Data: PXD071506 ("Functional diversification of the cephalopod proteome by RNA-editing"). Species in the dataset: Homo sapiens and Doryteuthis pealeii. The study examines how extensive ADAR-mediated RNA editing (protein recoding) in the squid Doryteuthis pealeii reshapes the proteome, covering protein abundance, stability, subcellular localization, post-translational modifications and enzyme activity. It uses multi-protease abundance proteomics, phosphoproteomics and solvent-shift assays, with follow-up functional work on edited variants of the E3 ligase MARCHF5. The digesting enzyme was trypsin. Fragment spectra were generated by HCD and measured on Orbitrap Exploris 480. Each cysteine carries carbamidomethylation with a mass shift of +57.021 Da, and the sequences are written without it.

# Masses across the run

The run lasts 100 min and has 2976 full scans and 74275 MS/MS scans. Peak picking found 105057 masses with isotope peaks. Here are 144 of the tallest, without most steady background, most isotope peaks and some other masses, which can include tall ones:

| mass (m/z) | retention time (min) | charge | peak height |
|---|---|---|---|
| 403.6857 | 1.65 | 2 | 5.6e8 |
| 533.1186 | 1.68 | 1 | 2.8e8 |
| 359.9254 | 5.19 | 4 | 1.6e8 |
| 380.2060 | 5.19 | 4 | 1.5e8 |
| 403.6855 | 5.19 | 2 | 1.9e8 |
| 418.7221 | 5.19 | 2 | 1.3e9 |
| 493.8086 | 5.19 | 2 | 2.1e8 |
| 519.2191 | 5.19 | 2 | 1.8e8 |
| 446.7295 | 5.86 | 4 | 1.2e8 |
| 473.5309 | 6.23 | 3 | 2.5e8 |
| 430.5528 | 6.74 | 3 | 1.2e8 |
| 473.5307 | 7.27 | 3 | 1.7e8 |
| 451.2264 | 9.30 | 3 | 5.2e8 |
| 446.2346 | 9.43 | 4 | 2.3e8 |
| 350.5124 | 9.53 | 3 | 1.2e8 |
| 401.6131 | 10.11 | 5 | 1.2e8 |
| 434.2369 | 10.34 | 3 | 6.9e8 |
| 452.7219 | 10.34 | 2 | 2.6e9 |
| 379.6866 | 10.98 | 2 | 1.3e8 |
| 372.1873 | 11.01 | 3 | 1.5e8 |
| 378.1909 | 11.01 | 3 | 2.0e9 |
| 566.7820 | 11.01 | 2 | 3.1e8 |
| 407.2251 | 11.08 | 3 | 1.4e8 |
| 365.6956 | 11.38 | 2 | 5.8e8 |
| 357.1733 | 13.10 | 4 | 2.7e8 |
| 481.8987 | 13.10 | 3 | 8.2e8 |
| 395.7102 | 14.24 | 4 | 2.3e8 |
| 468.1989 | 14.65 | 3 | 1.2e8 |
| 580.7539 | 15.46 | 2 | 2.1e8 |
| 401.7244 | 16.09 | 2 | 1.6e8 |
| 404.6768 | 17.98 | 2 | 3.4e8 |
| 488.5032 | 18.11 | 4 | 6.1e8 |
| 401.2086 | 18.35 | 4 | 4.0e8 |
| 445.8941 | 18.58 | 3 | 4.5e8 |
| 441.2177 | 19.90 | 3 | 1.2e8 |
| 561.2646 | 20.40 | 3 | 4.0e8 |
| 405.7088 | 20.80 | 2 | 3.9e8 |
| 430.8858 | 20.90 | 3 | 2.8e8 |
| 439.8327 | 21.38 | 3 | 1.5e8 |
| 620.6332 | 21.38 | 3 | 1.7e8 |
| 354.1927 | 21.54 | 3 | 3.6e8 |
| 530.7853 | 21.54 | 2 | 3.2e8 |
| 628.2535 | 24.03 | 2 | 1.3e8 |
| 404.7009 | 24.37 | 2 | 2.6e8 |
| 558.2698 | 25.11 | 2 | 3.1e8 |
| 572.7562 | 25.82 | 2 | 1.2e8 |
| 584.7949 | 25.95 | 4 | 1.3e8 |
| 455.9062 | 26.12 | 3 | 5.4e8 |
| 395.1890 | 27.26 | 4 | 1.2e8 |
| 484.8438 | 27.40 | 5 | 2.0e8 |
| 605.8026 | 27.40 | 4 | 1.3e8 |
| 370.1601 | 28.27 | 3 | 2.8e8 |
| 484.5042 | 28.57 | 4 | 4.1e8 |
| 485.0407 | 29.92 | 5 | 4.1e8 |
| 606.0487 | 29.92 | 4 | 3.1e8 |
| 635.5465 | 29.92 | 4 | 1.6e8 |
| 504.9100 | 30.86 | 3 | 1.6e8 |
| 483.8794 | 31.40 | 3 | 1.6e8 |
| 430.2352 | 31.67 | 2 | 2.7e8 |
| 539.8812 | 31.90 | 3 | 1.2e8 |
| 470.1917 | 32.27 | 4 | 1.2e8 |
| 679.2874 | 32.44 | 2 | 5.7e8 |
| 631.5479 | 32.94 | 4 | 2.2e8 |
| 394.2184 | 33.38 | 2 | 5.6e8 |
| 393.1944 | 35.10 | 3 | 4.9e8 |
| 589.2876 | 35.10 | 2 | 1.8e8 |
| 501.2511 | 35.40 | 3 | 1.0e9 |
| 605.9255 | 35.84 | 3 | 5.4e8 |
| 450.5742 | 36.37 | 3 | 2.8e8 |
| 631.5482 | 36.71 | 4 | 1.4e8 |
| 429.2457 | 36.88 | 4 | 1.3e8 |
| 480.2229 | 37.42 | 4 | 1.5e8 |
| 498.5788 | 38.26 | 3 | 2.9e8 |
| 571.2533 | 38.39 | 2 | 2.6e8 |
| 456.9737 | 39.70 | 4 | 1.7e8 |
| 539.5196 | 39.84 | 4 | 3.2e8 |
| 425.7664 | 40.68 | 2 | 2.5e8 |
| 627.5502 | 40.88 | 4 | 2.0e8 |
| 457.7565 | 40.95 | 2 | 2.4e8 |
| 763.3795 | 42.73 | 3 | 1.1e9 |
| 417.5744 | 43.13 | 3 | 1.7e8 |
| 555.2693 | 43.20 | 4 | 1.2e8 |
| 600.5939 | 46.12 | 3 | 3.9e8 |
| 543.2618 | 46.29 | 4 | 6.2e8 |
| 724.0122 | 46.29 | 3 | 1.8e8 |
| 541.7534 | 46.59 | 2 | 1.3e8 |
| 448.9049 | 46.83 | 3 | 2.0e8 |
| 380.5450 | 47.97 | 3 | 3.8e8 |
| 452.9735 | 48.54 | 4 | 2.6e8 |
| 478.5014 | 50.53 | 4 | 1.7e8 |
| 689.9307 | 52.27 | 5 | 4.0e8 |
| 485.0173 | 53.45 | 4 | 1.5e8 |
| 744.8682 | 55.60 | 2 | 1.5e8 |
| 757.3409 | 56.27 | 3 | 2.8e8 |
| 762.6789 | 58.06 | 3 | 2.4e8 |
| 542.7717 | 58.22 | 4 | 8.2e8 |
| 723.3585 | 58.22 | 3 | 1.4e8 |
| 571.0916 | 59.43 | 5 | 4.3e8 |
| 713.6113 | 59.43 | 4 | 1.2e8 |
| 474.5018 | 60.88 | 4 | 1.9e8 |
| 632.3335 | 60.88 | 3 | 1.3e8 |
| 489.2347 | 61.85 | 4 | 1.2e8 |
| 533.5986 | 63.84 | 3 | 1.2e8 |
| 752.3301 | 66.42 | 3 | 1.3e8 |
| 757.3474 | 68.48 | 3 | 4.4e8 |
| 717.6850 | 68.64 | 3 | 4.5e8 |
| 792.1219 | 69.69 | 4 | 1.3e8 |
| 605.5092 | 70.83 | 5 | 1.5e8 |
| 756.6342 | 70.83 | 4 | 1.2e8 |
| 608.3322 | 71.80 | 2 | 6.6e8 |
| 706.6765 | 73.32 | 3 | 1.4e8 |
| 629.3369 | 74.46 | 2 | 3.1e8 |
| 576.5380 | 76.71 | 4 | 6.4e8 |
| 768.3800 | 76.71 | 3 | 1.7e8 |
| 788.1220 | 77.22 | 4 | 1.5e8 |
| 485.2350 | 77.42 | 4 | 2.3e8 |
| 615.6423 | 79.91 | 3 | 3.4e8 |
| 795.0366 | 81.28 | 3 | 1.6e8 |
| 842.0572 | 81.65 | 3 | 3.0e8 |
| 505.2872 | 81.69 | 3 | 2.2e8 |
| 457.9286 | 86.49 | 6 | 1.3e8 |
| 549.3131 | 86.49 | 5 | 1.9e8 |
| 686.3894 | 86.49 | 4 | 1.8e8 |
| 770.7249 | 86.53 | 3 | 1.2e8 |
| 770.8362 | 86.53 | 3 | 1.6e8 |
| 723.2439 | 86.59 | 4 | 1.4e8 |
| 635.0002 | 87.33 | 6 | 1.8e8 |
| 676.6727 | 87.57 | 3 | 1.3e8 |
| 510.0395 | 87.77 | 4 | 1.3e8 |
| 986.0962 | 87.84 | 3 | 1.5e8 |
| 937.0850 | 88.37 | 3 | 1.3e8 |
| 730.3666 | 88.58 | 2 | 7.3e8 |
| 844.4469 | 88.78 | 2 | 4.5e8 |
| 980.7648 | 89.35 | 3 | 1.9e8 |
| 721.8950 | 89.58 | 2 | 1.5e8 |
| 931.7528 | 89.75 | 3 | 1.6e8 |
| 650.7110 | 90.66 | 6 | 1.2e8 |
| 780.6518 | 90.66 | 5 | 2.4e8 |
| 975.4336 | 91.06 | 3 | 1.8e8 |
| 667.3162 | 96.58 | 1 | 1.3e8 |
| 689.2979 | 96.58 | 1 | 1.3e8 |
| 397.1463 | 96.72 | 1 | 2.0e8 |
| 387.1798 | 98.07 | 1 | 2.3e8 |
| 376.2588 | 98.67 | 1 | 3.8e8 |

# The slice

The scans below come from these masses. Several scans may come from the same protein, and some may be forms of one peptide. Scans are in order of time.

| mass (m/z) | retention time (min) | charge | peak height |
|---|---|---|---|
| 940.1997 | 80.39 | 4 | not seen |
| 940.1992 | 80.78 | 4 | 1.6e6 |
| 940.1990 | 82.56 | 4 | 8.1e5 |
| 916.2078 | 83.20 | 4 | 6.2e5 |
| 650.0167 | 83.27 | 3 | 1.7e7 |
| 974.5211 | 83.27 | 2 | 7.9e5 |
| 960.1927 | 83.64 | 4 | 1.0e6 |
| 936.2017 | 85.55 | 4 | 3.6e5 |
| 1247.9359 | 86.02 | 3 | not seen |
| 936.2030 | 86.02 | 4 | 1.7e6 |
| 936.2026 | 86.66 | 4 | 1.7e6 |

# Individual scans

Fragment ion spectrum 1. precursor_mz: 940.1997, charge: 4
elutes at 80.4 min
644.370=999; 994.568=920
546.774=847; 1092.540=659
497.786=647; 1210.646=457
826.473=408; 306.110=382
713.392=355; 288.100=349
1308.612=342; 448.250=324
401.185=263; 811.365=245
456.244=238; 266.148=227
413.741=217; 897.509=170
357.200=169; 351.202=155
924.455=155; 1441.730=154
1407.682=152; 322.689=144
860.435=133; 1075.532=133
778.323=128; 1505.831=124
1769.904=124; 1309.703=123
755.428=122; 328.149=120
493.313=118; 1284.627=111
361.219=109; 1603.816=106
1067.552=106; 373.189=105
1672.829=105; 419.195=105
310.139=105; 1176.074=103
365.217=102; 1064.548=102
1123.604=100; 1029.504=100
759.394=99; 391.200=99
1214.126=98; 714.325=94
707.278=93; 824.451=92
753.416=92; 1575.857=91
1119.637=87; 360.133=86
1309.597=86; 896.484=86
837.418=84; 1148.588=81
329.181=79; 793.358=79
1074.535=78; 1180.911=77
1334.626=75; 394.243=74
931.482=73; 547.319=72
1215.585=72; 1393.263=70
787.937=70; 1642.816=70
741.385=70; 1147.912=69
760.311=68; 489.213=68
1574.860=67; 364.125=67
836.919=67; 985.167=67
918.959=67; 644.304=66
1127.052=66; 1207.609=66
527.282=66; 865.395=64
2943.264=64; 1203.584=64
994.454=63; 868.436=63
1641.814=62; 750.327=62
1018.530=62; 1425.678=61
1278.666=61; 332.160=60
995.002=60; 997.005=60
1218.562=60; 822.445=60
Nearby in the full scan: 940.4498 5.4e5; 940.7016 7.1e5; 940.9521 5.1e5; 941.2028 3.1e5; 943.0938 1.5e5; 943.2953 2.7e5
What each peak is: 361.219 = y_3 | 448.250 = y_4 | 547.319 = y_5 | 644.370 = y_6 | 322.689 = y_6²⁺ | 811.365 = y_7 | 924.455 = y_8 | 1092.540 = y_10 | 546.774 = y_10²⁺ | 1308.612 = y_12 | 1407.682 = y_13 | 1603.816 = y_15 | 306.110 = b_3 | 419.195 = b_4 | 707.278 = b_6 | 778.323 = b_7 | 713.392 = y_7-H3PO4 | 793.358 = y_7-H2O | 357.200 = y_7-H3PO4²⁺ | 826.473 = y_8-H3PO4 | 413.741 = y_8-H3PO4²⁺ | 897.509 = y_9-H3PO4 | 994.568 = y_10-H3PO4 | 1074.535 = y_10-H2O | 497.786 = y_10-H3PO4²⁺ | 1123.604 = y_11-H3PO4 | 1203.584 = y_11-H2O | 1210.646 = y_12-H3PO4 | 1309.703 = y_13-H3PO4 | 1505.831 = y_15-H3PO4 | 753.416 = y_15-H3PO4²⁺ | 1672.829 = y_16-H3PO4 | 836.919 = y_16-H3PO4²⁺ | 1214.126 = y_23-H3PO4²⁺ | 1441.730 = y_27-H3PO4²⁺ | 288.100 = b_3-H2O | 401.185 = b_4-H2O | 714.325 = b_7-CH4SO | 760.311 = b_7-H2O | 1425.678 = b_13-H2O | 865.395 = b_16-NH3²⁺ | 1127.052 = b_21-H3PO4²⁺ | 1284.627 = b_24-H3PO4²⁺ | 391.200 = a_4 | 750.327 = a_7 | 310.139 = internal-PTE-H2O | 328.149 = internal-PTE | 329.181 = internal-SLQ | 360.133 = internal-QCA | 364.125 = internal-S[Phospho]PV | 456.244 = internal-PTEK | 489.213 = internal-SLQC | 837.418 = y_16-H3PO4²⁺ iso1
Candidate: AM[Oxidation]SLQCAPTEKPLSDTIKS[Phospho]PVVSEPAIS[Phospho]PVSSVR - 95%
From: Neurofilament protein (NF220, Q25388, Doryteuthis pealeii)

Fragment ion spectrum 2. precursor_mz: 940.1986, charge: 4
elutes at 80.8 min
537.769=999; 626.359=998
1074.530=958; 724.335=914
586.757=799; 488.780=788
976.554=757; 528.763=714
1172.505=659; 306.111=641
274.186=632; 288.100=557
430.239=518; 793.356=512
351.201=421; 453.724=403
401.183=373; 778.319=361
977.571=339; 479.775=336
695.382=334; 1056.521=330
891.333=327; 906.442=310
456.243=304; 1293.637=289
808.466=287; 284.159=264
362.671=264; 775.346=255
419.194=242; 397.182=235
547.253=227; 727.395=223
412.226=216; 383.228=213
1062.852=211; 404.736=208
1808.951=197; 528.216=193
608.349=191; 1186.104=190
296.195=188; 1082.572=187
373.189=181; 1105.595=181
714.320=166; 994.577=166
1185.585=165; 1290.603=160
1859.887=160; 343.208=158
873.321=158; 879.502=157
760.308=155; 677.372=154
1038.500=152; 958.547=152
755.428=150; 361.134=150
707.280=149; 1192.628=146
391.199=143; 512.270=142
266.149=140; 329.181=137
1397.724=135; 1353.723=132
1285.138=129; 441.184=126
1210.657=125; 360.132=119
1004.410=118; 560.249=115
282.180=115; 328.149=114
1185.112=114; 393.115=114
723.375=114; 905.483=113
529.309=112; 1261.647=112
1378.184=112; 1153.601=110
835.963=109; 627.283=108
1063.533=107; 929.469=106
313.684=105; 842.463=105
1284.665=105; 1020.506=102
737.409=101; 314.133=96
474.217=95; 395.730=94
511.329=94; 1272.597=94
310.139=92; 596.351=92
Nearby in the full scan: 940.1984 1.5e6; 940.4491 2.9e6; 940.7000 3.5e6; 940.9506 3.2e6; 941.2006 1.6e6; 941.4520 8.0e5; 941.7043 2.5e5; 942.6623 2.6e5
The same precursor as scan 1 and at about the same time. A modification may sit on another residue here, which would move the fragments between the two sites. Recurring here: that scan's b_3, b_4, b_6 and b_7.
What each peak is: 274.186 = y_2 | 441.184 = y_3 | 528.216 = y_4 | 627.283 = y_5 | 724.335 = y_6 | 362.671 = y_6²⁺ | 891.333 = y_7 | 1004.410 = y_8 | 1172.505 = y_10 | 586.757 = y_10²⁺ | 306.111 = b_3 | 419.194 = b_4 | 547.253 = b_5 | 707.280 = b_6 | 778.319 = b_7 | 1859.887 = b_17 | 1293.637 = b_24²⁺ | 343.208 = y_3-H3PO4 | 430.239 = y_4-H3PO4 | 529.309 = y_5-H3PO4 | 626.359 = y_6-H3PO4 | 313.684 = y_6-H3PO4²⁺ | 793.356 = y_7-H3PO4 | 873.321 = y_7-H2O | 397.182 = y_7-H3PO4²⁺ | 906.442 = y_8-H3PO4 | 453.724 = y_8-H3PO4²⁺ | 1074.530 = y_10-H3PO4 | 537.769 = y_10-H3PO4²⁺ | 1290.603 = y_12-H3PO4 | 288.100 = b_3-H2O | 401.183 = b_4-H2O | 714.320 = b_7-CH4SO | 760.308 = b_7-H2O | 391.199 = a_4 | 266.149 = internal-SPV-H2O | 282.180 = internal-PAI | 284.159 = internal-SPV | 296.195 = internal-PVV | 310.139 = internal-PTE-H2O | 314.133 = internal-SEP | 328.149 = internal-PTE | 329.181 = internal-SLQ | 360.132 = internal-QCA | 383.228 = internal-SPVV | 456.243 = internal-PTEK | 512.270 = internal-PVVSE
Candidate: AM[Oxidation]SLQCAPTEKPLSDTIKSPVVSEPAIS[Phospho]PVSS[Phospho]VR - 90%
From: Neurofilament protein (NF220, Q25388, Doryteuthis pealeii)

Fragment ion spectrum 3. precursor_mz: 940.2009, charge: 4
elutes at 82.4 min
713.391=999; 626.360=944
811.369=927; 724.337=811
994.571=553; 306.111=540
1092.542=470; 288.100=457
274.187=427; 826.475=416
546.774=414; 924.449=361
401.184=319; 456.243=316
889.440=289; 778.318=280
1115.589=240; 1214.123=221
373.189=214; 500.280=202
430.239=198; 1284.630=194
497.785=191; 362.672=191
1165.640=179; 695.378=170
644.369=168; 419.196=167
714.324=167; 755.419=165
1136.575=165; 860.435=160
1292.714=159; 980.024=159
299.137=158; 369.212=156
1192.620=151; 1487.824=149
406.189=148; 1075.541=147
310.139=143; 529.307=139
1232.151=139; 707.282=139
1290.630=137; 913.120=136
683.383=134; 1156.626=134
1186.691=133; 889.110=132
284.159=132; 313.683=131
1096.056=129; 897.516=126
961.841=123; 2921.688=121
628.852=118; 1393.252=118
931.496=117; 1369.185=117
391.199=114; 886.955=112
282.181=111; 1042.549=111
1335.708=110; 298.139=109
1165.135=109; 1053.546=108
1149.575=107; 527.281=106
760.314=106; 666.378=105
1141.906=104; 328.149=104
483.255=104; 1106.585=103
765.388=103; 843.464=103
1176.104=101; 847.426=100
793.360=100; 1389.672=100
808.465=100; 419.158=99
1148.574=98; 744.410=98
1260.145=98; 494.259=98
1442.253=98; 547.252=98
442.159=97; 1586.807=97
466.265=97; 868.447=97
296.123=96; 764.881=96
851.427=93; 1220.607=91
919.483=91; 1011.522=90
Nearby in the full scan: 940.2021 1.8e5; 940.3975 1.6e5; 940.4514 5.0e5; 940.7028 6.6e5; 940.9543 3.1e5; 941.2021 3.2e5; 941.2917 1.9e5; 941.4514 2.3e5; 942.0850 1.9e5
What each peak is: 274.187 = y_2 | 724.337 = y_6 | 362.672 = y_6²⁺ | 811.369 = y_7 | 406.189 = y_7²⁺ | 924.449 = y_8 | 1092.542 = y_10 | 546.774 = y_10²⁺ | 306.111 = b_3 | 419.196 = b_4 | 547.252 = b_5 | 707.282 = b_6 | 778.318 = b_7 | 430.239 = y_4-H3PO4 | 529.307 = y_5-H3PO4 | 626.360 = y_6-H3PO4 | 313.683 = y_6-H3PO4²⁺ | 713.391 = y_7-H3PO4 | 793.360 = y_7-H2O | 826.475 = y_8-H3PO4 | 897.516 = y_9-H3PO4 | 994.571 = y_10-H3PO4 | 497.785 = y_10-H3PO4²⁺ | 1389.672 = y_13-H2O | 1214.123 = y_23-H3PO4²⁺ | 288.100 = b_3-H2O | 401.184 = b_4-H2O | 483.255 = b_5-CH4SO | 714.324 = b_7-CH4SO | 760.314 = b_7-H2O | 1284.630 = b_24-H3PO4²⁺ | 391.199 = a_4 | 282.181 = internal-PAI | 284.159 = internal-SPV | 298.139 = internal-EPA | 310.139 = internal-PTE-H2O | 328.149 = internal-PTE | 369.212 = internal-PAIS | 456.243 = internal-PTEK | 466.265 = internal-PAISP | 666.378 = internal-PTEKPL
Candidate: AM[Oxidation]SLQCAPTEKPLSDTIKS[Phospho]PVVSEPAISPVSS[Phospho]VR - 40%; else AM[Oxidation]SLQCAPTEKPLSDTIKS[Phospho]PVVSEPAISPVS[Phospho]SVR - 15%; else AM[Oxidation]SLQCAPTEKPLS[Phospho]DTIKSPVVSEPAISPVSS[Phospho]VR - 10%; else AM[Oxidation]SLQCAPTEKPLSDTIKSPVVS[Phospho]EPAISPVSS[Phospho]VR - 5%
Localization is not certain.
From: Neurofilament protein (NF220, Q25388, Doryteuthis pealeii), if the peptide is right

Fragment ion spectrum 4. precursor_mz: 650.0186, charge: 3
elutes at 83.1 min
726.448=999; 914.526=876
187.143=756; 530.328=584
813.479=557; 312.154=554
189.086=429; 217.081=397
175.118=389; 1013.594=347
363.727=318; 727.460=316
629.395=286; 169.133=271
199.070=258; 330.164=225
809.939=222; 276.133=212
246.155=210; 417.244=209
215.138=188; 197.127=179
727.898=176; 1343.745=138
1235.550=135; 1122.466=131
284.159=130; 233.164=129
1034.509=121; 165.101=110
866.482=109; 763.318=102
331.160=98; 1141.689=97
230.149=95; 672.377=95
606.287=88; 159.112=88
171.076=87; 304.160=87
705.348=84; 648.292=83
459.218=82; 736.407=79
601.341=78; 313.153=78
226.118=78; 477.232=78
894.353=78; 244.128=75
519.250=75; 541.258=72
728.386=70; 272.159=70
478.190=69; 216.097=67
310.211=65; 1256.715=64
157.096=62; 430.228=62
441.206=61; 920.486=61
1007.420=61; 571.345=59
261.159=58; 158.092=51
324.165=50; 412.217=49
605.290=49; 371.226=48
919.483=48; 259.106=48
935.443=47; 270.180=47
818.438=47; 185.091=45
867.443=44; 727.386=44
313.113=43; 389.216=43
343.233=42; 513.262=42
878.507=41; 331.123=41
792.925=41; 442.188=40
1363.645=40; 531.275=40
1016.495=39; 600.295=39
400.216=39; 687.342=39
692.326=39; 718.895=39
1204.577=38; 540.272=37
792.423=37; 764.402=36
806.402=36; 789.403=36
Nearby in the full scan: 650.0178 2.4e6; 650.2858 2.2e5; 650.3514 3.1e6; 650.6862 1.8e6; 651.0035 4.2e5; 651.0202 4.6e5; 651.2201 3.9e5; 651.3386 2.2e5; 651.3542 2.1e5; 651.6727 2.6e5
What each peak is: 175.118 = y_1 | 304.160 = y_2 | 417.244 = y_3 | 530.328 = y_4 | 629.395 = y_5 | 726.448 = y_6 | 363.727 = y_6²⁺ | 813.479 = y_7 | 914.526 = y_8 | 1013.594 = y_9 | 1141.689 = y_10 | 571.345 = y_10²⁺ | 1256.715 = y_11 | 1343.745 = y_12 | 672.377 = y_12²⁺ | 736.407 = y_13²⁺ | 809.939 = y_14²⁺ | 866.482 = y_15²⁺ | 217.081 = b_2 | 330.164 = b_3 | 477.232 = b_4 | 605.290 = b_5 | 692.326 = b_6 | 935.443 = b_8 | 1034.509 = b_9 | 158.092 = y_1-NH3 | 400.216 = y_3-NH3 | 727.898 = y_13-NH3²⁺ | 199.070 = b_2-H2O | 312.154 = b_3-H2O | 459.218 = b_4-H2O | 1016.495 = b_9-H2O | 1204.577 = b_11-H2O | 189.086 = a_2 | 157.096 = internal-SP-CO | 169.133 = internal-PV-CO | 185.091 = internal-SP | 197.127 = internal-PV | 216.097 = internal-QS | 233.164 = internal-LF-CO | 244.128 = internal-DK | 261.159 = internal-LF | 276.133 = internal-FQ | 284.159 = internal-SPV | 310.211 = internal-PVL | 313.113 = internal-QSD-H2O | 331.123 = internal-QSD | 331.160 = internal-SDK | 389.216 = internal-LFQ | 430.228 = internal-SDKV | 478.190 = internal-FQSD
Candidate: DTLFQSDKVTSPVLLER - 99%
From: Neurofilament protein (NF220, Q25388, Doryteuthis pealeii)
Probable co-eluting peptide: TIGVITKLDLMDEGTDAR/3 at m/z 650.01, with 215.138 = b_2 | 246.155 = y_2 | 272.159 = b_3 | 371.226 = b_4 | 519.250 = y_5 | 648.292 = y_6 | 763.318 = y_7 | 894.353 = y_8 | 1122.466 = y_10 | 1235.550 = y_11 | 1363.645 = y_12

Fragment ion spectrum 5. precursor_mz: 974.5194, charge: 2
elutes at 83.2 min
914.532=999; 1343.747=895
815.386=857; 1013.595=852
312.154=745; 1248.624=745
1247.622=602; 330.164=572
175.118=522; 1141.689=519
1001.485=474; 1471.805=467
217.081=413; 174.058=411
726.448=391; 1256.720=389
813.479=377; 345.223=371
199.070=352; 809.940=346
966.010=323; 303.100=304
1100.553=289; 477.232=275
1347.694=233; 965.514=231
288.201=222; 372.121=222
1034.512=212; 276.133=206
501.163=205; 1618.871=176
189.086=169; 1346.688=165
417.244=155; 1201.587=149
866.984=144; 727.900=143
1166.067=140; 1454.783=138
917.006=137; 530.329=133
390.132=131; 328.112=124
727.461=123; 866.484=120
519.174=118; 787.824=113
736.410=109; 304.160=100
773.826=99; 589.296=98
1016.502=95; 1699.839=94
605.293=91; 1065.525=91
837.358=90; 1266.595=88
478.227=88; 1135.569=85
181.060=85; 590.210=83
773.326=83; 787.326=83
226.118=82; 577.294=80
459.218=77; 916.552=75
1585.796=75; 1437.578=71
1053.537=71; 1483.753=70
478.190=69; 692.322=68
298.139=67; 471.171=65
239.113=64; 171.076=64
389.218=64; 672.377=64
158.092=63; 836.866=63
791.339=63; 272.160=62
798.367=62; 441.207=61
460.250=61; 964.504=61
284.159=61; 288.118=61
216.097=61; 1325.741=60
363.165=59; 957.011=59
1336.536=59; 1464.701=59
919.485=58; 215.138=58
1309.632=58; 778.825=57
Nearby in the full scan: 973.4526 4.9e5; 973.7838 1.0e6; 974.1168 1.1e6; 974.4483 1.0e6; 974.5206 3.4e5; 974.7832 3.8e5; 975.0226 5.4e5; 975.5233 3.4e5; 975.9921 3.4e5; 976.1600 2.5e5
Same neutral mass as scan 4, at another charge and at about the same time. Shared peaks include that scan's y_9, y_10, y_11, y_12, y_12²⁺, y_13²⁺, y_14²⁺ and y_15²⁺.
What each peak is: 175.118 = y_1 | 304.160 = y_2 | 417.244 = y_3 | 530.329 = y_4 | 726.448 = y_6 | 813.479 = y_7 | 914.532 = y_8 | 1013.595 = y_9 | 1141.689 = y_10 | 1256.720 = y_11 | 1343.747 = y_12 | 672.377 = y_12²⁺ | 1471.805 = y_13 | 736.410 = y_13²⁺ | 1618.871 = y_14 | 809.940 = y_14²⁺ | 866.484 = y_15²⁺ | 917.006 = y_16²⁺ | 217.081 = b_2 | 330.164 = b_3 | 477.232 = b_4 | 605.293 = b_5 | 692.322 = b_6 | 1034.512 = b_9 | 1135.569 = b_10 | 158.092 = y_1-NH3 | 1325.741 = y_12-H2O | 1454.783 = y_13-NH3 | 727.900 = y_13-NH3²⁺ | 199.070 = b_2-H2O | 312.154 = b_3-H2O | 459.218 = b_4-H2O | 1016.502 = b_9-H2O | 189.086 = a_2 | 577.294 = a_5 | 965.514 = parent-H2O²⁺ | 966.010 = parent-NH3²⁺ | 215.138 = internal-TL | 216.097 = internal-QS | 276.133 = internal-FQ | 284.159 = internal-SPV | 363.165 = internal-FQS | 389.218 = internal-LFQ | 478.190 = internal-FQSD | 866.984 = y_15²⁺ iso1
Candidate: DTLFQSDKVTSPVLLER - 99%
From: Neurofilament protein (NF220, Q25388, Doryteuthis pealeii)

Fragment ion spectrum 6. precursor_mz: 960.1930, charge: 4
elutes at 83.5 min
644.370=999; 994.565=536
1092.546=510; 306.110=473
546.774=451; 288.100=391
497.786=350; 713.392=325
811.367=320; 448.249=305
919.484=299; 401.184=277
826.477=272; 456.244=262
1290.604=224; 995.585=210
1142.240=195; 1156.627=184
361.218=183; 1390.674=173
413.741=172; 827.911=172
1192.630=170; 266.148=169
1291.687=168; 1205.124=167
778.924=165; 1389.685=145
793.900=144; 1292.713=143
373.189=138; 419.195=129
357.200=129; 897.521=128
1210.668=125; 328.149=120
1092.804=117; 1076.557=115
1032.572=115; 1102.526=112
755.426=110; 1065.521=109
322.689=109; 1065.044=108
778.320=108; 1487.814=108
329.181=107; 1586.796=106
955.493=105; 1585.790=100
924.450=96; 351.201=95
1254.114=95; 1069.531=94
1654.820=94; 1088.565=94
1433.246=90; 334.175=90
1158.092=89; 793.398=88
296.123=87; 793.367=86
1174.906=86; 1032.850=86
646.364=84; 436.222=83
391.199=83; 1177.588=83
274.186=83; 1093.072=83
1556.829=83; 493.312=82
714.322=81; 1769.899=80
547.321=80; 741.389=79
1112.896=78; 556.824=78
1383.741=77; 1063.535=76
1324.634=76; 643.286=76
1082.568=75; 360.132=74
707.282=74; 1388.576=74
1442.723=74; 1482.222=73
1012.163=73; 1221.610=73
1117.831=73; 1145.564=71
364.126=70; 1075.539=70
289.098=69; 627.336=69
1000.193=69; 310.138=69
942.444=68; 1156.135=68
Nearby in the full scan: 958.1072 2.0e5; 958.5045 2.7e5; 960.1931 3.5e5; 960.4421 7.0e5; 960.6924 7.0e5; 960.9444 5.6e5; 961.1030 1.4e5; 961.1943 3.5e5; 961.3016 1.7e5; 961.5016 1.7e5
Compared with scan 1, this peptide measures about 79.97 Da heavier. The peaks in common include that scan's y_4, y_5, y_6, y_6²⁺, y_7, y_8, y_10 and y_10²⁺. Shifted by that mass: scan 1's y_12 to 1388.576.
What each peak is: 274.186 = y_2 | 361.218 = y_3 | 448.249 = y_4 | 547.321 = y_5 | 644.370 = y_6 | 322.689 = y_6²⁺ | 811.367 = y_7 | 924.450 = y_8 | 1092.546 = y_10 | 546.774 = y_10²⁺ | 1388.576 = y_12 | 306.110 = b_3 | 419.195 = b_4 | 707.282 = b_6 | 778.320 = b_7 | 713.392 = y_7-H3PO4 | 357.200 = y_7-H3PO4²⁺ | 826.477 = y_8-H3PO4 | 413.741 = y_8-H3PO4²⁺ | 994.565 = y_10-H3PO4 | 497.786 = y_10-H3PO4²⁺ | 1290.604 = y_12-H3PO4 | 1389.685 = y_13-H3PO4 | 1585.790 = y_15-H3PO4 | 793.398 = y_15-H3PO4²⁺ | 1254.114 = y_23-H3PO4²⁺ | 288.100 = b_3-H2O | 401.184 = b_4-H2O | 643.286 = b_6-CH4SO | 714.322 = b_7-CH4SO | 391.199 = a_4 | 289.098 = internal-QC | 310.138 = internal-PTE-H2O | 328.149 = internal-PTE | 329.181 = internal-SLQ | 360.132 = internal-QCA | 364.126 = internal-S[Phospho]PV | 456.244 = internal-PTEK | 627.336 = internal-PLSDTI | 793.900 = y_15-H3PO4²⁺ iso1 | 1586.796 = y_15-H3PO4 iso1
Candidate: AM[Oxidation]SLQCAPTEKPLSDTIKS[Phospho]PVVS[Phospho]EPAIS[Phospho]PVSSVR - 75%; else AM[Oxidation]SLQCAPTEKPLS[Phospho]DTIKSPVVS[Phospho]EPAIS[Phospho]PVSSVR - 15%; else AM[Oxidation]SLQCAPTEKPLSDT[Phospho]IKSPVVS[Phospho]EPAIS[Phospho]PVSSVR - 5%
Localization is not certain.
From: Neurofilament protein (NF220, Q25388, Doryteuthis pealeii)

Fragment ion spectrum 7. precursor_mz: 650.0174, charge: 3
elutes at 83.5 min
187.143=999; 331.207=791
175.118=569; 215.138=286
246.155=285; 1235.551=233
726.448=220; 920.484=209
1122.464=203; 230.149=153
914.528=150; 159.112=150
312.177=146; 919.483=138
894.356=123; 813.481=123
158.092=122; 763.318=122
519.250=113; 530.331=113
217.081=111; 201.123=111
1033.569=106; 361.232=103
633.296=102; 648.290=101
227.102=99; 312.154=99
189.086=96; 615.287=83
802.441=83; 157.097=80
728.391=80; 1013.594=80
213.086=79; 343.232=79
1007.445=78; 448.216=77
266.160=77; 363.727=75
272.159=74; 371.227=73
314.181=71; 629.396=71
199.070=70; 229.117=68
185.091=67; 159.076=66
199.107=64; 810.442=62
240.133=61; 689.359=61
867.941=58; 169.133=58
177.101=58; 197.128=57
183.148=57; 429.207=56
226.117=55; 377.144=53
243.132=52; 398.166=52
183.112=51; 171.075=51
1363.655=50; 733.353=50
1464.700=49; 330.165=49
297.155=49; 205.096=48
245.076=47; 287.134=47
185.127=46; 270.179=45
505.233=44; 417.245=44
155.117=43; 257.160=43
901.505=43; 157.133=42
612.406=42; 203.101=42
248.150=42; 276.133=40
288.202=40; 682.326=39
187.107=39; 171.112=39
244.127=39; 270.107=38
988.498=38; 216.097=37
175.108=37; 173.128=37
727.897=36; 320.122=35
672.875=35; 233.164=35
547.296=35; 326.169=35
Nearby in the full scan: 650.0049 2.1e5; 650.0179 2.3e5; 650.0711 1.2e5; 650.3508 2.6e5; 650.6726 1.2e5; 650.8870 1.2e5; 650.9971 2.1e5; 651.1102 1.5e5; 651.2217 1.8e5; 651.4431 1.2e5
Same precursor as scan 4 and at about the same time. The peaks in common include scan 4's y_3, y_4, y_5, y_6, y_6²⁺, y_7, y_8 and y_9.
What each peak is: 175.118 = y_1 | 417.245 = y_3 | 530.331 = y_4 | 629.396 = y_5 | 726.448 = y_6 | 363.727 = y_6²⁺ | 813.481 = y_7 | 914.528 = y_8 | 1013.594 = y_9 | 217.081 = b_2 | 330.165 = b_3 | 158.092 = y_1-NH3 | 287.134 = y_2-NH3 | 727.897 = y_13-NH3²⁺ | 199.070 = b_2-H2O | 312.154 = b_3-H2O | 189.086 = a_2
Candidate: DTLFQSDKVTSPVLLER - 99%
From: Neurofilament protein (NF220, Q25388, Doryteuthis pealeii)
Probable co-eluting peptide: TIGVITKLDLMDEGTDAR/3 at m/z 650.01, with 215.138 = b_2 | 246.155 = y_2 | 272.159 = b_3 | 371.227 = b_4 | 519.250 = y_5 | 648.290 = y_6 | 763.318 = y_7 | 894.356 = y_8 | 1007.445 = y_9 | 1122.464 = y_10 | 1235.551 = y_11 | 1363.655 = y_12 | 1464.700 = y_13

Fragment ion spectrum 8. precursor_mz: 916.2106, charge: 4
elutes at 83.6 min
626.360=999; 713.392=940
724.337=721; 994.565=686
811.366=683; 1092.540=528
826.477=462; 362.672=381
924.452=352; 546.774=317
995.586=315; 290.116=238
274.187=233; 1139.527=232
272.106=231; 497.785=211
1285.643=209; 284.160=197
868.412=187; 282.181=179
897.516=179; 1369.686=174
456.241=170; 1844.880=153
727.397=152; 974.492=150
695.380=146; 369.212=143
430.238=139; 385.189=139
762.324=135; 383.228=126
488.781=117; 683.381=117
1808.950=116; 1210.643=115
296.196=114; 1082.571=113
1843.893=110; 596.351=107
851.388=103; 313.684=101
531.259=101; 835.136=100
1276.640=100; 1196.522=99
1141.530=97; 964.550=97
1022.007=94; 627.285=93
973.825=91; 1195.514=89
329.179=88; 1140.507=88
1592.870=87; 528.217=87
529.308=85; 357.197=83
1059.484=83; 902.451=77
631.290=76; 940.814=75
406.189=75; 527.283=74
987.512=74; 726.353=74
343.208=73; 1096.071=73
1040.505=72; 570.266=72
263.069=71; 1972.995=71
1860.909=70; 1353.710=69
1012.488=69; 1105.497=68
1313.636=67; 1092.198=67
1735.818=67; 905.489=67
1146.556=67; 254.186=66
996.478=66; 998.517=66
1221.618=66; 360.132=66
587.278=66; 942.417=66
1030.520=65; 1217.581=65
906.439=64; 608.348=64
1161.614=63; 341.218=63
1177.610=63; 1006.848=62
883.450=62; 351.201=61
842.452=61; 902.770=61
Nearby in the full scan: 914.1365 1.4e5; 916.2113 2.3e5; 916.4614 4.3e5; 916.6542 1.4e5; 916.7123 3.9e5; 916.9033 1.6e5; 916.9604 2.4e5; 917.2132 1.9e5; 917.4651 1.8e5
Against scan 2, the neutral mass is about 95.95 Da lighter. The peaks in common include that scan's y_2, y_4, y_5, y_6 and y_6²⁺.
What each peak is: 274.187 = y_2 | 528.217 = y_4 | 627.285 = y_5 | 724.337 = y_6 | 362.672 = y_6²⁺ | 811.366 = y_7 | 406.189 = y_7²⁺ | 924.452 = y_8 | 1092.540 = y_10 | 546.774 = y_10²⁺ | 290.116 = b_3 | 531.259 = b_5 | 762.324 = b_7 | 1843.893 = b_17 | 1177.610 = b_22²⁺ | 1285.643 = b_24²⁺ | 1369.686 = b_26²⁺ | 343.208 = y_3-H3PO4 | 430.238 = y_4-H3PO4 | 529.308 = y_5-H3PO4 | 626.360 = y_6-H3PO4 | 313.684 = y_6-H3PO4²⁺ | 713.392 = y_7-H3PO4 | 357.197 = y_7-H3PO4²⁺ | 826.477 = y_8-H3PO4 | 906.439 = y_8-H2O | 897.516 = y_9-H3PO4 | 994.565 = y_10-H3PO4 | 497.785 = y_10-H3PO4²⁺ | 1210.643 = y_12-H3PO4 | 1592.870 = y_16-H3PO4 | 272.106 = b_3-H2O | 385.189 = b_4-H2O | 942.417 = b_9-H2O | 1276.640 = b_24-H2O²⁺ | 282.181 = internal-PAI | 284.160 = internal-SPV | 296.196 = internal-PVV | 329.179 = internal-SLQ | 360.132 = internal-QCA | 369.212 = internal-PAIS | 383.228 = internal-SPVV | 456.241 = internal-PTEK
Candidate: AMSLQCAPTEKPLSDTIKSPVVSEPAISPVSS[Phospho]VR - 80%; else AMSLQCAPTEKPLSDTIKSPVVSEPAISPVS[Phospho]SVR - 10%
Localization is not certain.
From: Neurofilament protein (NF220, Q25388, Doryteuthis pealeii)

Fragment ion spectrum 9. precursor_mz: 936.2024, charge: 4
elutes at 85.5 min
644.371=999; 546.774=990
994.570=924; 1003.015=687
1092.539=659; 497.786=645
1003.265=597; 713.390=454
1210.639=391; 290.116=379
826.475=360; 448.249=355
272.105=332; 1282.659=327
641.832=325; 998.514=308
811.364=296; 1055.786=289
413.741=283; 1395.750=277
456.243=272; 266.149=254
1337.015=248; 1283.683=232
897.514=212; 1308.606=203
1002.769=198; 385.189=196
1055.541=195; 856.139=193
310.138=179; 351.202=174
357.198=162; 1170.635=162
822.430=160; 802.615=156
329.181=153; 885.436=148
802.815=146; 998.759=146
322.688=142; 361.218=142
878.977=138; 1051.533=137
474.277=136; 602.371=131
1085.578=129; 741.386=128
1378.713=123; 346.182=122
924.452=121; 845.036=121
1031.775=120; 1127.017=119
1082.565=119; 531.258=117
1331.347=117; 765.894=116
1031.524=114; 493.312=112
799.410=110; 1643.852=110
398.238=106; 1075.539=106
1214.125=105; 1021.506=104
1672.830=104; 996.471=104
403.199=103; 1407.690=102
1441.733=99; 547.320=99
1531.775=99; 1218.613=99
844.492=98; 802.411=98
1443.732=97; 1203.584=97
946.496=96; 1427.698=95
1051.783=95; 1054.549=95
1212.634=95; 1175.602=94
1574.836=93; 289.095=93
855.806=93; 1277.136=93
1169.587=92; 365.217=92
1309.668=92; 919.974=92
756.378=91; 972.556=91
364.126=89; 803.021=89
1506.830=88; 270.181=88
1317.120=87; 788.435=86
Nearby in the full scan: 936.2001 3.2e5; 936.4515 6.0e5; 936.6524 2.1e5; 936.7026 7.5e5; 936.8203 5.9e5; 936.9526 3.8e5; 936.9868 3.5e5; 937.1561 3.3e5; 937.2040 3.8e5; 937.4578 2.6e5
Relative to scan 1, the neutral mass is about 15.99 Da lighter. Shared peaks include that scan's y_6, y_6²⁺, y_7, y_8, y_10, y_10²⁺, y_12 and y_13. Shifted by that mass: that scan's b_3 to 290.116, b_4 to 403.199.
What each peak is: 361.218 = y_3 | 448.249 = y_4 | 547.320 = y_5 | 644.371 = y_6 | 322.688 = y_6²⁺ | 811.364 = y_7 | 924.452 = y_8 | 1092.539 = y_10 | 546.774 = y_10²⁺ | 1308.606 = y_12 | 1407.690 = y_13 | 802.411 = y_15²⁺ | 290.116 = b_3 | 403.199 = b_4 | 531.258 = b_5 | 1427.698 = b_13 | 713.390 = y_7-H3PO4 | 357.198 = y_7-H3PO4²⁺ | 826.475 = y_8-H3PO4 | 413.741 = y_8-H3PO4²⁺ | 897.514 = y_9-H3PO4 | 994.570 = y_10-H3PO4 | 497.786 = y_10-H3PO4²⁺ | 1210.639 = y_12-H3PO4 | 1672.830 = y_16-H3PO4 | 1214.125 = y_23-H3PO4²⁺ | 1441.733 = y_27-H3PO4²⁺ | 272.105 = b_3-H2O | 385.189 = b_4-H2O | 1317.120 = b_24-NH3²⁺ | 289.095 = internal-QC | 329.181 = internal-SLQ | 364.126 = internal-S[Phospho]PV | 456.243 = internal-PTEK
Candidate: AMSLQCAPTEKPLSDTIKS[Phospho]PVVSEPAIS[Phospho]PVSSVR - 80%; else AMSLQCAPTEKPLS[Phospho]DTIKSPVVSEPAIS[Phospho]PVSSVR - 10%; else AMSLQCAPTEKPLSDT[Phospho]IKSPVVSEPAIS[Phospho]PVSSVR - 10%
Localization is not certain.
From: Neurofilament protein (NF220, Q25388, Doryteuthis pealeii)

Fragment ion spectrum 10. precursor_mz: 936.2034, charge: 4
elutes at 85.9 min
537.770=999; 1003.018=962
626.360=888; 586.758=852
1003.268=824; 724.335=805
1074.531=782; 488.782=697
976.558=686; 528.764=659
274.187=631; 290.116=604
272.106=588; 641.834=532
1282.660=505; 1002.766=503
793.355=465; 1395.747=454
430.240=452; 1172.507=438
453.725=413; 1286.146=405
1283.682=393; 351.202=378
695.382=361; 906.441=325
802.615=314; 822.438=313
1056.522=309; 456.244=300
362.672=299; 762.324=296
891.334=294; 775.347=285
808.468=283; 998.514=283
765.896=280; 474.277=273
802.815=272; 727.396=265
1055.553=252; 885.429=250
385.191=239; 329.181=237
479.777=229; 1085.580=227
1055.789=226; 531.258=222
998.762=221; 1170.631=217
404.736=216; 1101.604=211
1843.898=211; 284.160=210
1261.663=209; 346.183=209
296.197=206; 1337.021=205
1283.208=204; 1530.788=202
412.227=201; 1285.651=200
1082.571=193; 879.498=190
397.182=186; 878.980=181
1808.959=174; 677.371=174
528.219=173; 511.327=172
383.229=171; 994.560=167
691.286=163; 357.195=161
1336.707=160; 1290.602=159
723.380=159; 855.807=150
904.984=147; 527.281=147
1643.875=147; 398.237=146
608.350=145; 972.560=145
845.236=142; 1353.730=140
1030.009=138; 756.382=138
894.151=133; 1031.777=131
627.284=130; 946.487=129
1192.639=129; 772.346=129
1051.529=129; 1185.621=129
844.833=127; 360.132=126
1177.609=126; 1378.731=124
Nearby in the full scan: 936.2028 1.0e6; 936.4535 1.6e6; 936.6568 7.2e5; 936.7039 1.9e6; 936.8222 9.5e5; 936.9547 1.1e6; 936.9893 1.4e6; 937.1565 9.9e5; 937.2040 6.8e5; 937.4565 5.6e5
Compared with scan 2, the neutral mass is about 15.98 Da lighter. Shared peaks include that scan's y_2, y_4, y_5, y_6, y_6²⁺, y_7, y_10 and y_10²⁺. Shifted by that mass, divided by the ion's charge: that scan's b_5 to 531.258, b_6 to 691.286, b_7 to 762.324, b_17 to 1843.898, b_24²⁺ to 1285.651.
What each peak is: 274.187 = y_2 | 528.219 = y_4 | 627.284 = y_5 | 724.335 = y_6 | 362.672 = y_6²⁺ | 891.334 = y_7 | 1172.507 = y_10 | 586.758 = y_10²⁺ | 290.116 = b_3 | 531.258 = b_5 | 691.286 = b_6 | 762.324 = b_7 | 1843.898 = b_17 | 1030.009 = b_19²⁺ | 1177.609 = b_22²⁺ | 1285.651 = b_24²⁺ | 430.240 = y_4-H3PO4 | 626.360 = y_6-H3PO4 | 793.355 = y_7-H3PO4 | 397.182 = y_7-H3PO4²⁺ | 906.441 = y_8-H3PO4 | 453.725 = y_8-H3PO4²⁺ | 1074.531 = y_10-H3PO4 | 537.770 = y_10-H3PO4²⁺ | 1290.602 = y_12-H3PO4 | 272.106 = b_3-H2O | 385.191 = b_4-H2O | 284.160 = internal-SPV | 296.197 = internal-PVV | 329.181 = internal-SLQ | 360.132 = internal-QCA | 383.229 = internal-SPVV | 456.244 = internal-PTEK | 1286.146 = b_24²⁺ iso1
Candidate: AMSLQCAPTEKPLSDTIKSPVVSEPAIS[Phospho]PVSS[Phospho]VR - 70%; else AMSLQCAPTEKPLSDTIKSPVVSEPAIS[Phospho]PVS[Phospho]SVR - 15%
Localization is not certain.
From: Neurofilament protein (NF220, Q25388, Doryteuthis pealeii)

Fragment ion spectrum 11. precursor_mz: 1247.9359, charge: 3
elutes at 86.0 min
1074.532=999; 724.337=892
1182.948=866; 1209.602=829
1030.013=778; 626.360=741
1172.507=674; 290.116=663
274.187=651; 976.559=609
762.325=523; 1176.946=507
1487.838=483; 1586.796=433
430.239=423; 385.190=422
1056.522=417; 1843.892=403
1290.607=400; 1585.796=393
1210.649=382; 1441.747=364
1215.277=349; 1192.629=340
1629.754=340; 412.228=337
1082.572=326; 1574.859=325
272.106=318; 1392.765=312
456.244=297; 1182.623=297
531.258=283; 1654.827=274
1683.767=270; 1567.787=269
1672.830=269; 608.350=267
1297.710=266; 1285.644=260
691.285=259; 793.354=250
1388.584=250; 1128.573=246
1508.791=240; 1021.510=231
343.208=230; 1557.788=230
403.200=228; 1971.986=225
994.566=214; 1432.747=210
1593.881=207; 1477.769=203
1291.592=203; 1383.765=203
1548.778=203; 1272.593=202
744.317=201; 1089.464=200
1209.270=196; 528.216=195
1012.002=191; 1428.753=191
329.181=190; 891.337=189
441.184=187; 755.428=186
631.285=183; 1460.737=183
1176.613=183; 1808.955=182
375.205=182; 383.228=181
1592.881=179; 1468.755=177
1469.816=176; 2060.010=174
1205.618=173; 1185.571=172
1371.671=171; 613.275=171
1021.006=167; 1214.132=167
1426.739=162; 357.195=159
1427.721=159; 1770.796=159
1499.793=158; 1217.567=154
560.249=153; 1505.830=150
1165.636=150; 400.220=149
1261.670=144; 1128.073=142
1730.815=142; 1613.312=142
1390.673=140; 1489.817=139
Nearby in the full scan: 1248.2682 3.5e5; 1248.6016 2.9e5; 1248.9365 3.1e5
Compared with scan 2, this peptide measures about 15.98 Da lighter. Shared peaks include scan 2's y_2, y_3, y_4, y_6, y_7 and y_10. Moved by the same mass, divided by the ion's charge: scan 2's b_6 to 691.285, b_7 to 762.325, b_17 to 1843.892, b_24²⁺ to 1285.644.
What each peak is: 274.187 = y_2 | 441.184 = y_3 | 528.216 = y_4 | 724.337 = y_6 | 891.337 = y_7 | 1172.507 = y_10 | 1388.584 = y_12 | 1683.767 = y_15 | 1770.796 = y_16 | 290.116 = b_3 | 403.200 = b_4 | 531.258 = b_5 | 691.285 = b_6 | 762.325 = b_7 | 1089.464 = b_10 | 1217.567 = b_11 | 1629.754 = b_15 | 1730.815 = b_16 | 1843.892 = b_17 | 1971.986 = b_18 | 1030.013 = b_19²⁺ | 1128.073 = b_21²⁺ | 1285.644 = b_24²⁺ | 343.208 = y_3-H3PO4 | 430.239 = y_4-H3PO4 | 626.360 = y_6-H3PO4 | 793.354 = y_7-H3PO4 | 1074.532 = y_10-H3PO4 | 1290.607 = y_12-H3PO4 | 1585.796 = y_15-H3PO4 | 1672.830 = y_16-H3PO4 | 1214.132 = y_23-H3PO4²⁺ | 1441.747 = y_27-H3PO4²⁺ | 272.106 = b_3-H2O | 385.190 = b_4-H2O | 1021.006 = b_19-H2O²⁺ | 1460.737 = b_28-H3PO4²⁺ | 375.205 = a_4 | 1215.277 = parent-H3PO4³⁺ | 329.181 = internal-SLQ | 383.228 = internal-SPVV | 456.244 = internal-PTEK | 1021.510 = b_19-H2O²⁺ iso1 | 1128.573 = b_21²⁺ iso1 | 1586.796 = y_15-H3PO4 iso1
Candidate: AMSLQCAPTEKPLSDTIKSPVVSEPAIS[Phospho]PVSS[Phospho]VR - 98%
From: Neurofilament protein (NF220, Q25388, Doryteuthis pealeii)

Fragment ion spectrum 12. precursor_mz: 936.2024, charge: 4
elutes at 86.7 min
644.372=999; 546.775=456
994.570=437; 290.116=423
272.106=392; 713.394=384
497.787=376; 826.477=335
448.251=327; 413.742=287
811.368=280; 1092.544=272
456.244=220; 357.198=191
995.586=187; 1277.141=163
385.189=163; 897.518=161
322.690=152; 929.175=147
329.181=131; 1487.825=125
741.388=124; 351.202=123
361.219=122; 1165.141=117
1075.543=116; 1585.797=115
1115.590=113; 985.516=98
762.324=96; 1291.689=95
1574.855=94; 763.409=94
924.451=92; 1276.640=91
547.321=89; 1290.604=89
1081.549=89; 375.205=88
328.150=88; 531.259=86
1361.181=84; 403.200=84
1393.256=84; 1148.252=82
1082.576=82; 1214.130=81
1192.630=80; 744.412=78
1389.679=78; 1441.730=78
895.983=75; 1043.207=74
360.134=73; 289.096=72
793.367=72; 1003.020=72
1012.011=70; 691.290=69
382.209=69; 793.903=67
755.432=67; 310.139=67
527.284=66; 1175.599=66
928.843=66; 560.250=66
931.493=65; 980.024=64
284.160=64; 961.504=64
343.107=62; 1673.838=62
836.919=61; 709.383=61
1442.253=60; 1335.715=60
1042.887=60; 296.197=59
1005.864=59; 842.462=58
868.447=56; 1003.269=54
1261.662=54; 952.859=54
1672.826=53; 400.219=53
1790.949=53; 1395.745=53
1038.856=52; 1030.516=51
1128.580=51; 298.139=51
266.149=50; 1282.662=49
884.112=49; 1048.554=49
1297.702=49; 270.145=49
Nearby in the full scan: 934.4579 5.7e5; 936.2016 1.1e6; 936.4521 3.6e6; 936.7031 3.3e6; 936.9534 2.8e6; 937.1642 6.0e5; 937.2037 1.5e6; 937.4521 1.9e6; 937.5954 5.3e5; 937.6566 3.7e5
Same neutral mass as scan 11, at another charge. A modification may sit on another residue here, which would move the fragments between the two sites. Shared peaks include scan 11's b_3, b_4, b_5, b_6 and b_7.
What each peak is: 361.219 = y_3 | 448.251 = y_4 | 547.321 = y_5 | 644.372 = y_6 | 322.690 = y_6²⁺ | 811.368 = y_7 | 924.451 = y_8 | 1092.544 = y_10 | 546.775 = y_10²⁺ | 290.116 = b_3 | 403.200 = b_4 | 531.259 = b_5 | 691.290 = b_6 | 762.324 = b_7 | 713.394 = y_7-H3PO4 | 357.198 = y_7-H3PO4²⁺ | 826.477 = y_8-H3PO4 | 413.742 = y_8-H3PO4²⁺ | 897.518 = y_9-H3PO4 | 994.570 = y_10-H3PO4 | 497.787 = y_10-H3PO4²⁺ | 1290.604 = y_12-H2O | 1389.679 = y_13-H2O | 1585.797 = y_15-H2O | 1672.826 = y_16-H3PO4 | 836.919 = y_16-H3PO4²⁺ | 1214.130 = y_23-H3PO4²⁺ | 272.106 = b_3-H2O | 385.189 = b_4-H2O | 1276.640 = b_24-H3PO4²⁺ | 375.205 = a_4 | 266.149 = internal-PVS-H2O | 270.145 = internal-APT | 284.160 = internal-PVS | 289.096 = internal-QC | 296.197 = internal-PVV | 298.139 = internal-EPA | 310.139 = internal-PTE-H2O | 328.150 = internal-PTE | 329.181 = internal-SLQ | 360.134 = internal-QCA | 456.244 = internal-PTEK | 1277.141 = b_24-H3PO4²⁺ iso1 | 1673.838 = y_16-H3PO4 iso1
Candidate: AMSLQCAPTEKPLSDTIKS[Phospho]PVVSEPAIS[Phospho]PVSSVR - 50%; else AMSLQCAPTEKPLSDTIKSPVVS[Phospho]EPAIS[Phospho]PVSSVR - 35%
Localization is not certain.
From: Neurofilament protein (NF220, Q25388, Doryteuthis pealeii)

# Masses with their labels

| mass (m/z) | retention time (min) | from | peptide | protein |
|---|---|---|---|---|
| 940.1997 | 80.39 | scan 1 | AM[Oxidation]SLQCAPTEKPLSDTIKS[Phospho]PVVSEPAIS[Phospho]PVSSVR | NF220 |
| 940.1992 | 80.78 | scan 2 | AM[Oxidation]SLQCAPTEKPLSDTIKSPVVSEPAIS[Phospho]PVSS[Phospho]VR | NF220 |
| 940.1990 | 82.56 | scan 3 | AM[Oxidation]SLQCAPTEKPLSDTIKS[Phospho]PVVSEPAISPVSS[Phospho]VR (only a guess) | NF220, if the peptide is right |
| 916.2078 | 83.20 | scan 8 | AMSLQCAPTEKPLSDTIKSPVVSEPAISPVSS[Phospho]VR (site uncertain) | NF220 |
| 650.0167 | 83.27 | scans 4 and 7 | DTLFQSDKVTSPVLLER | NF220 |
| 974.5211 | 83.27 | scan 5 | DTLFQSDKVTSPVLLER | NF220 |
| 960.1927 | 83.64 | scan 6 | AM[Oxidation]SLQCAPTEKPLSDTIKS[Phospho]PVVS[Phospho]EPAIS[Phospho]PVSSVR (site uncertain) | NF220 |
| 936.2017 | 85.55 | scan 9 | AMSLQCAPTEKPLSDTIKS[Phospho]PVVSEPAIS[Phospho]PVSSVR (site uncertain) | NF220 |
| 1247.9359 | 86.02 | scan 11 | AMSLQCAPTEKPLSDTIKSPVVSEPAIS[Phospho]PVSS[Phospho]VR | NF220 |
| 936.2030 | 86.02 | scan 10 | AMSLQCAPTEKPLSDTIKSPVVSEPAIS[Phospho]PVSS[Phospho]VR (site uncertain) | NF220 |
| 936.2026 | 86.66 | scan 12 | AMSLQCAPTEKPLSDTIKS[Phospho]PVVSEPAIS[Phospho]PVSSVR (site uncertain) | NF220 |

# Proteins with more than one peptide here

- Scans 1, 2, 4, 5, 6, 7, 8, 9, 10, 11 and 12: 2 peptides of Neurofilament protein (NF220, Q25388, Doryteuthis pealeii). These scans cover residues 654-704 of its 1200 residues. Scan 3 may belong here too.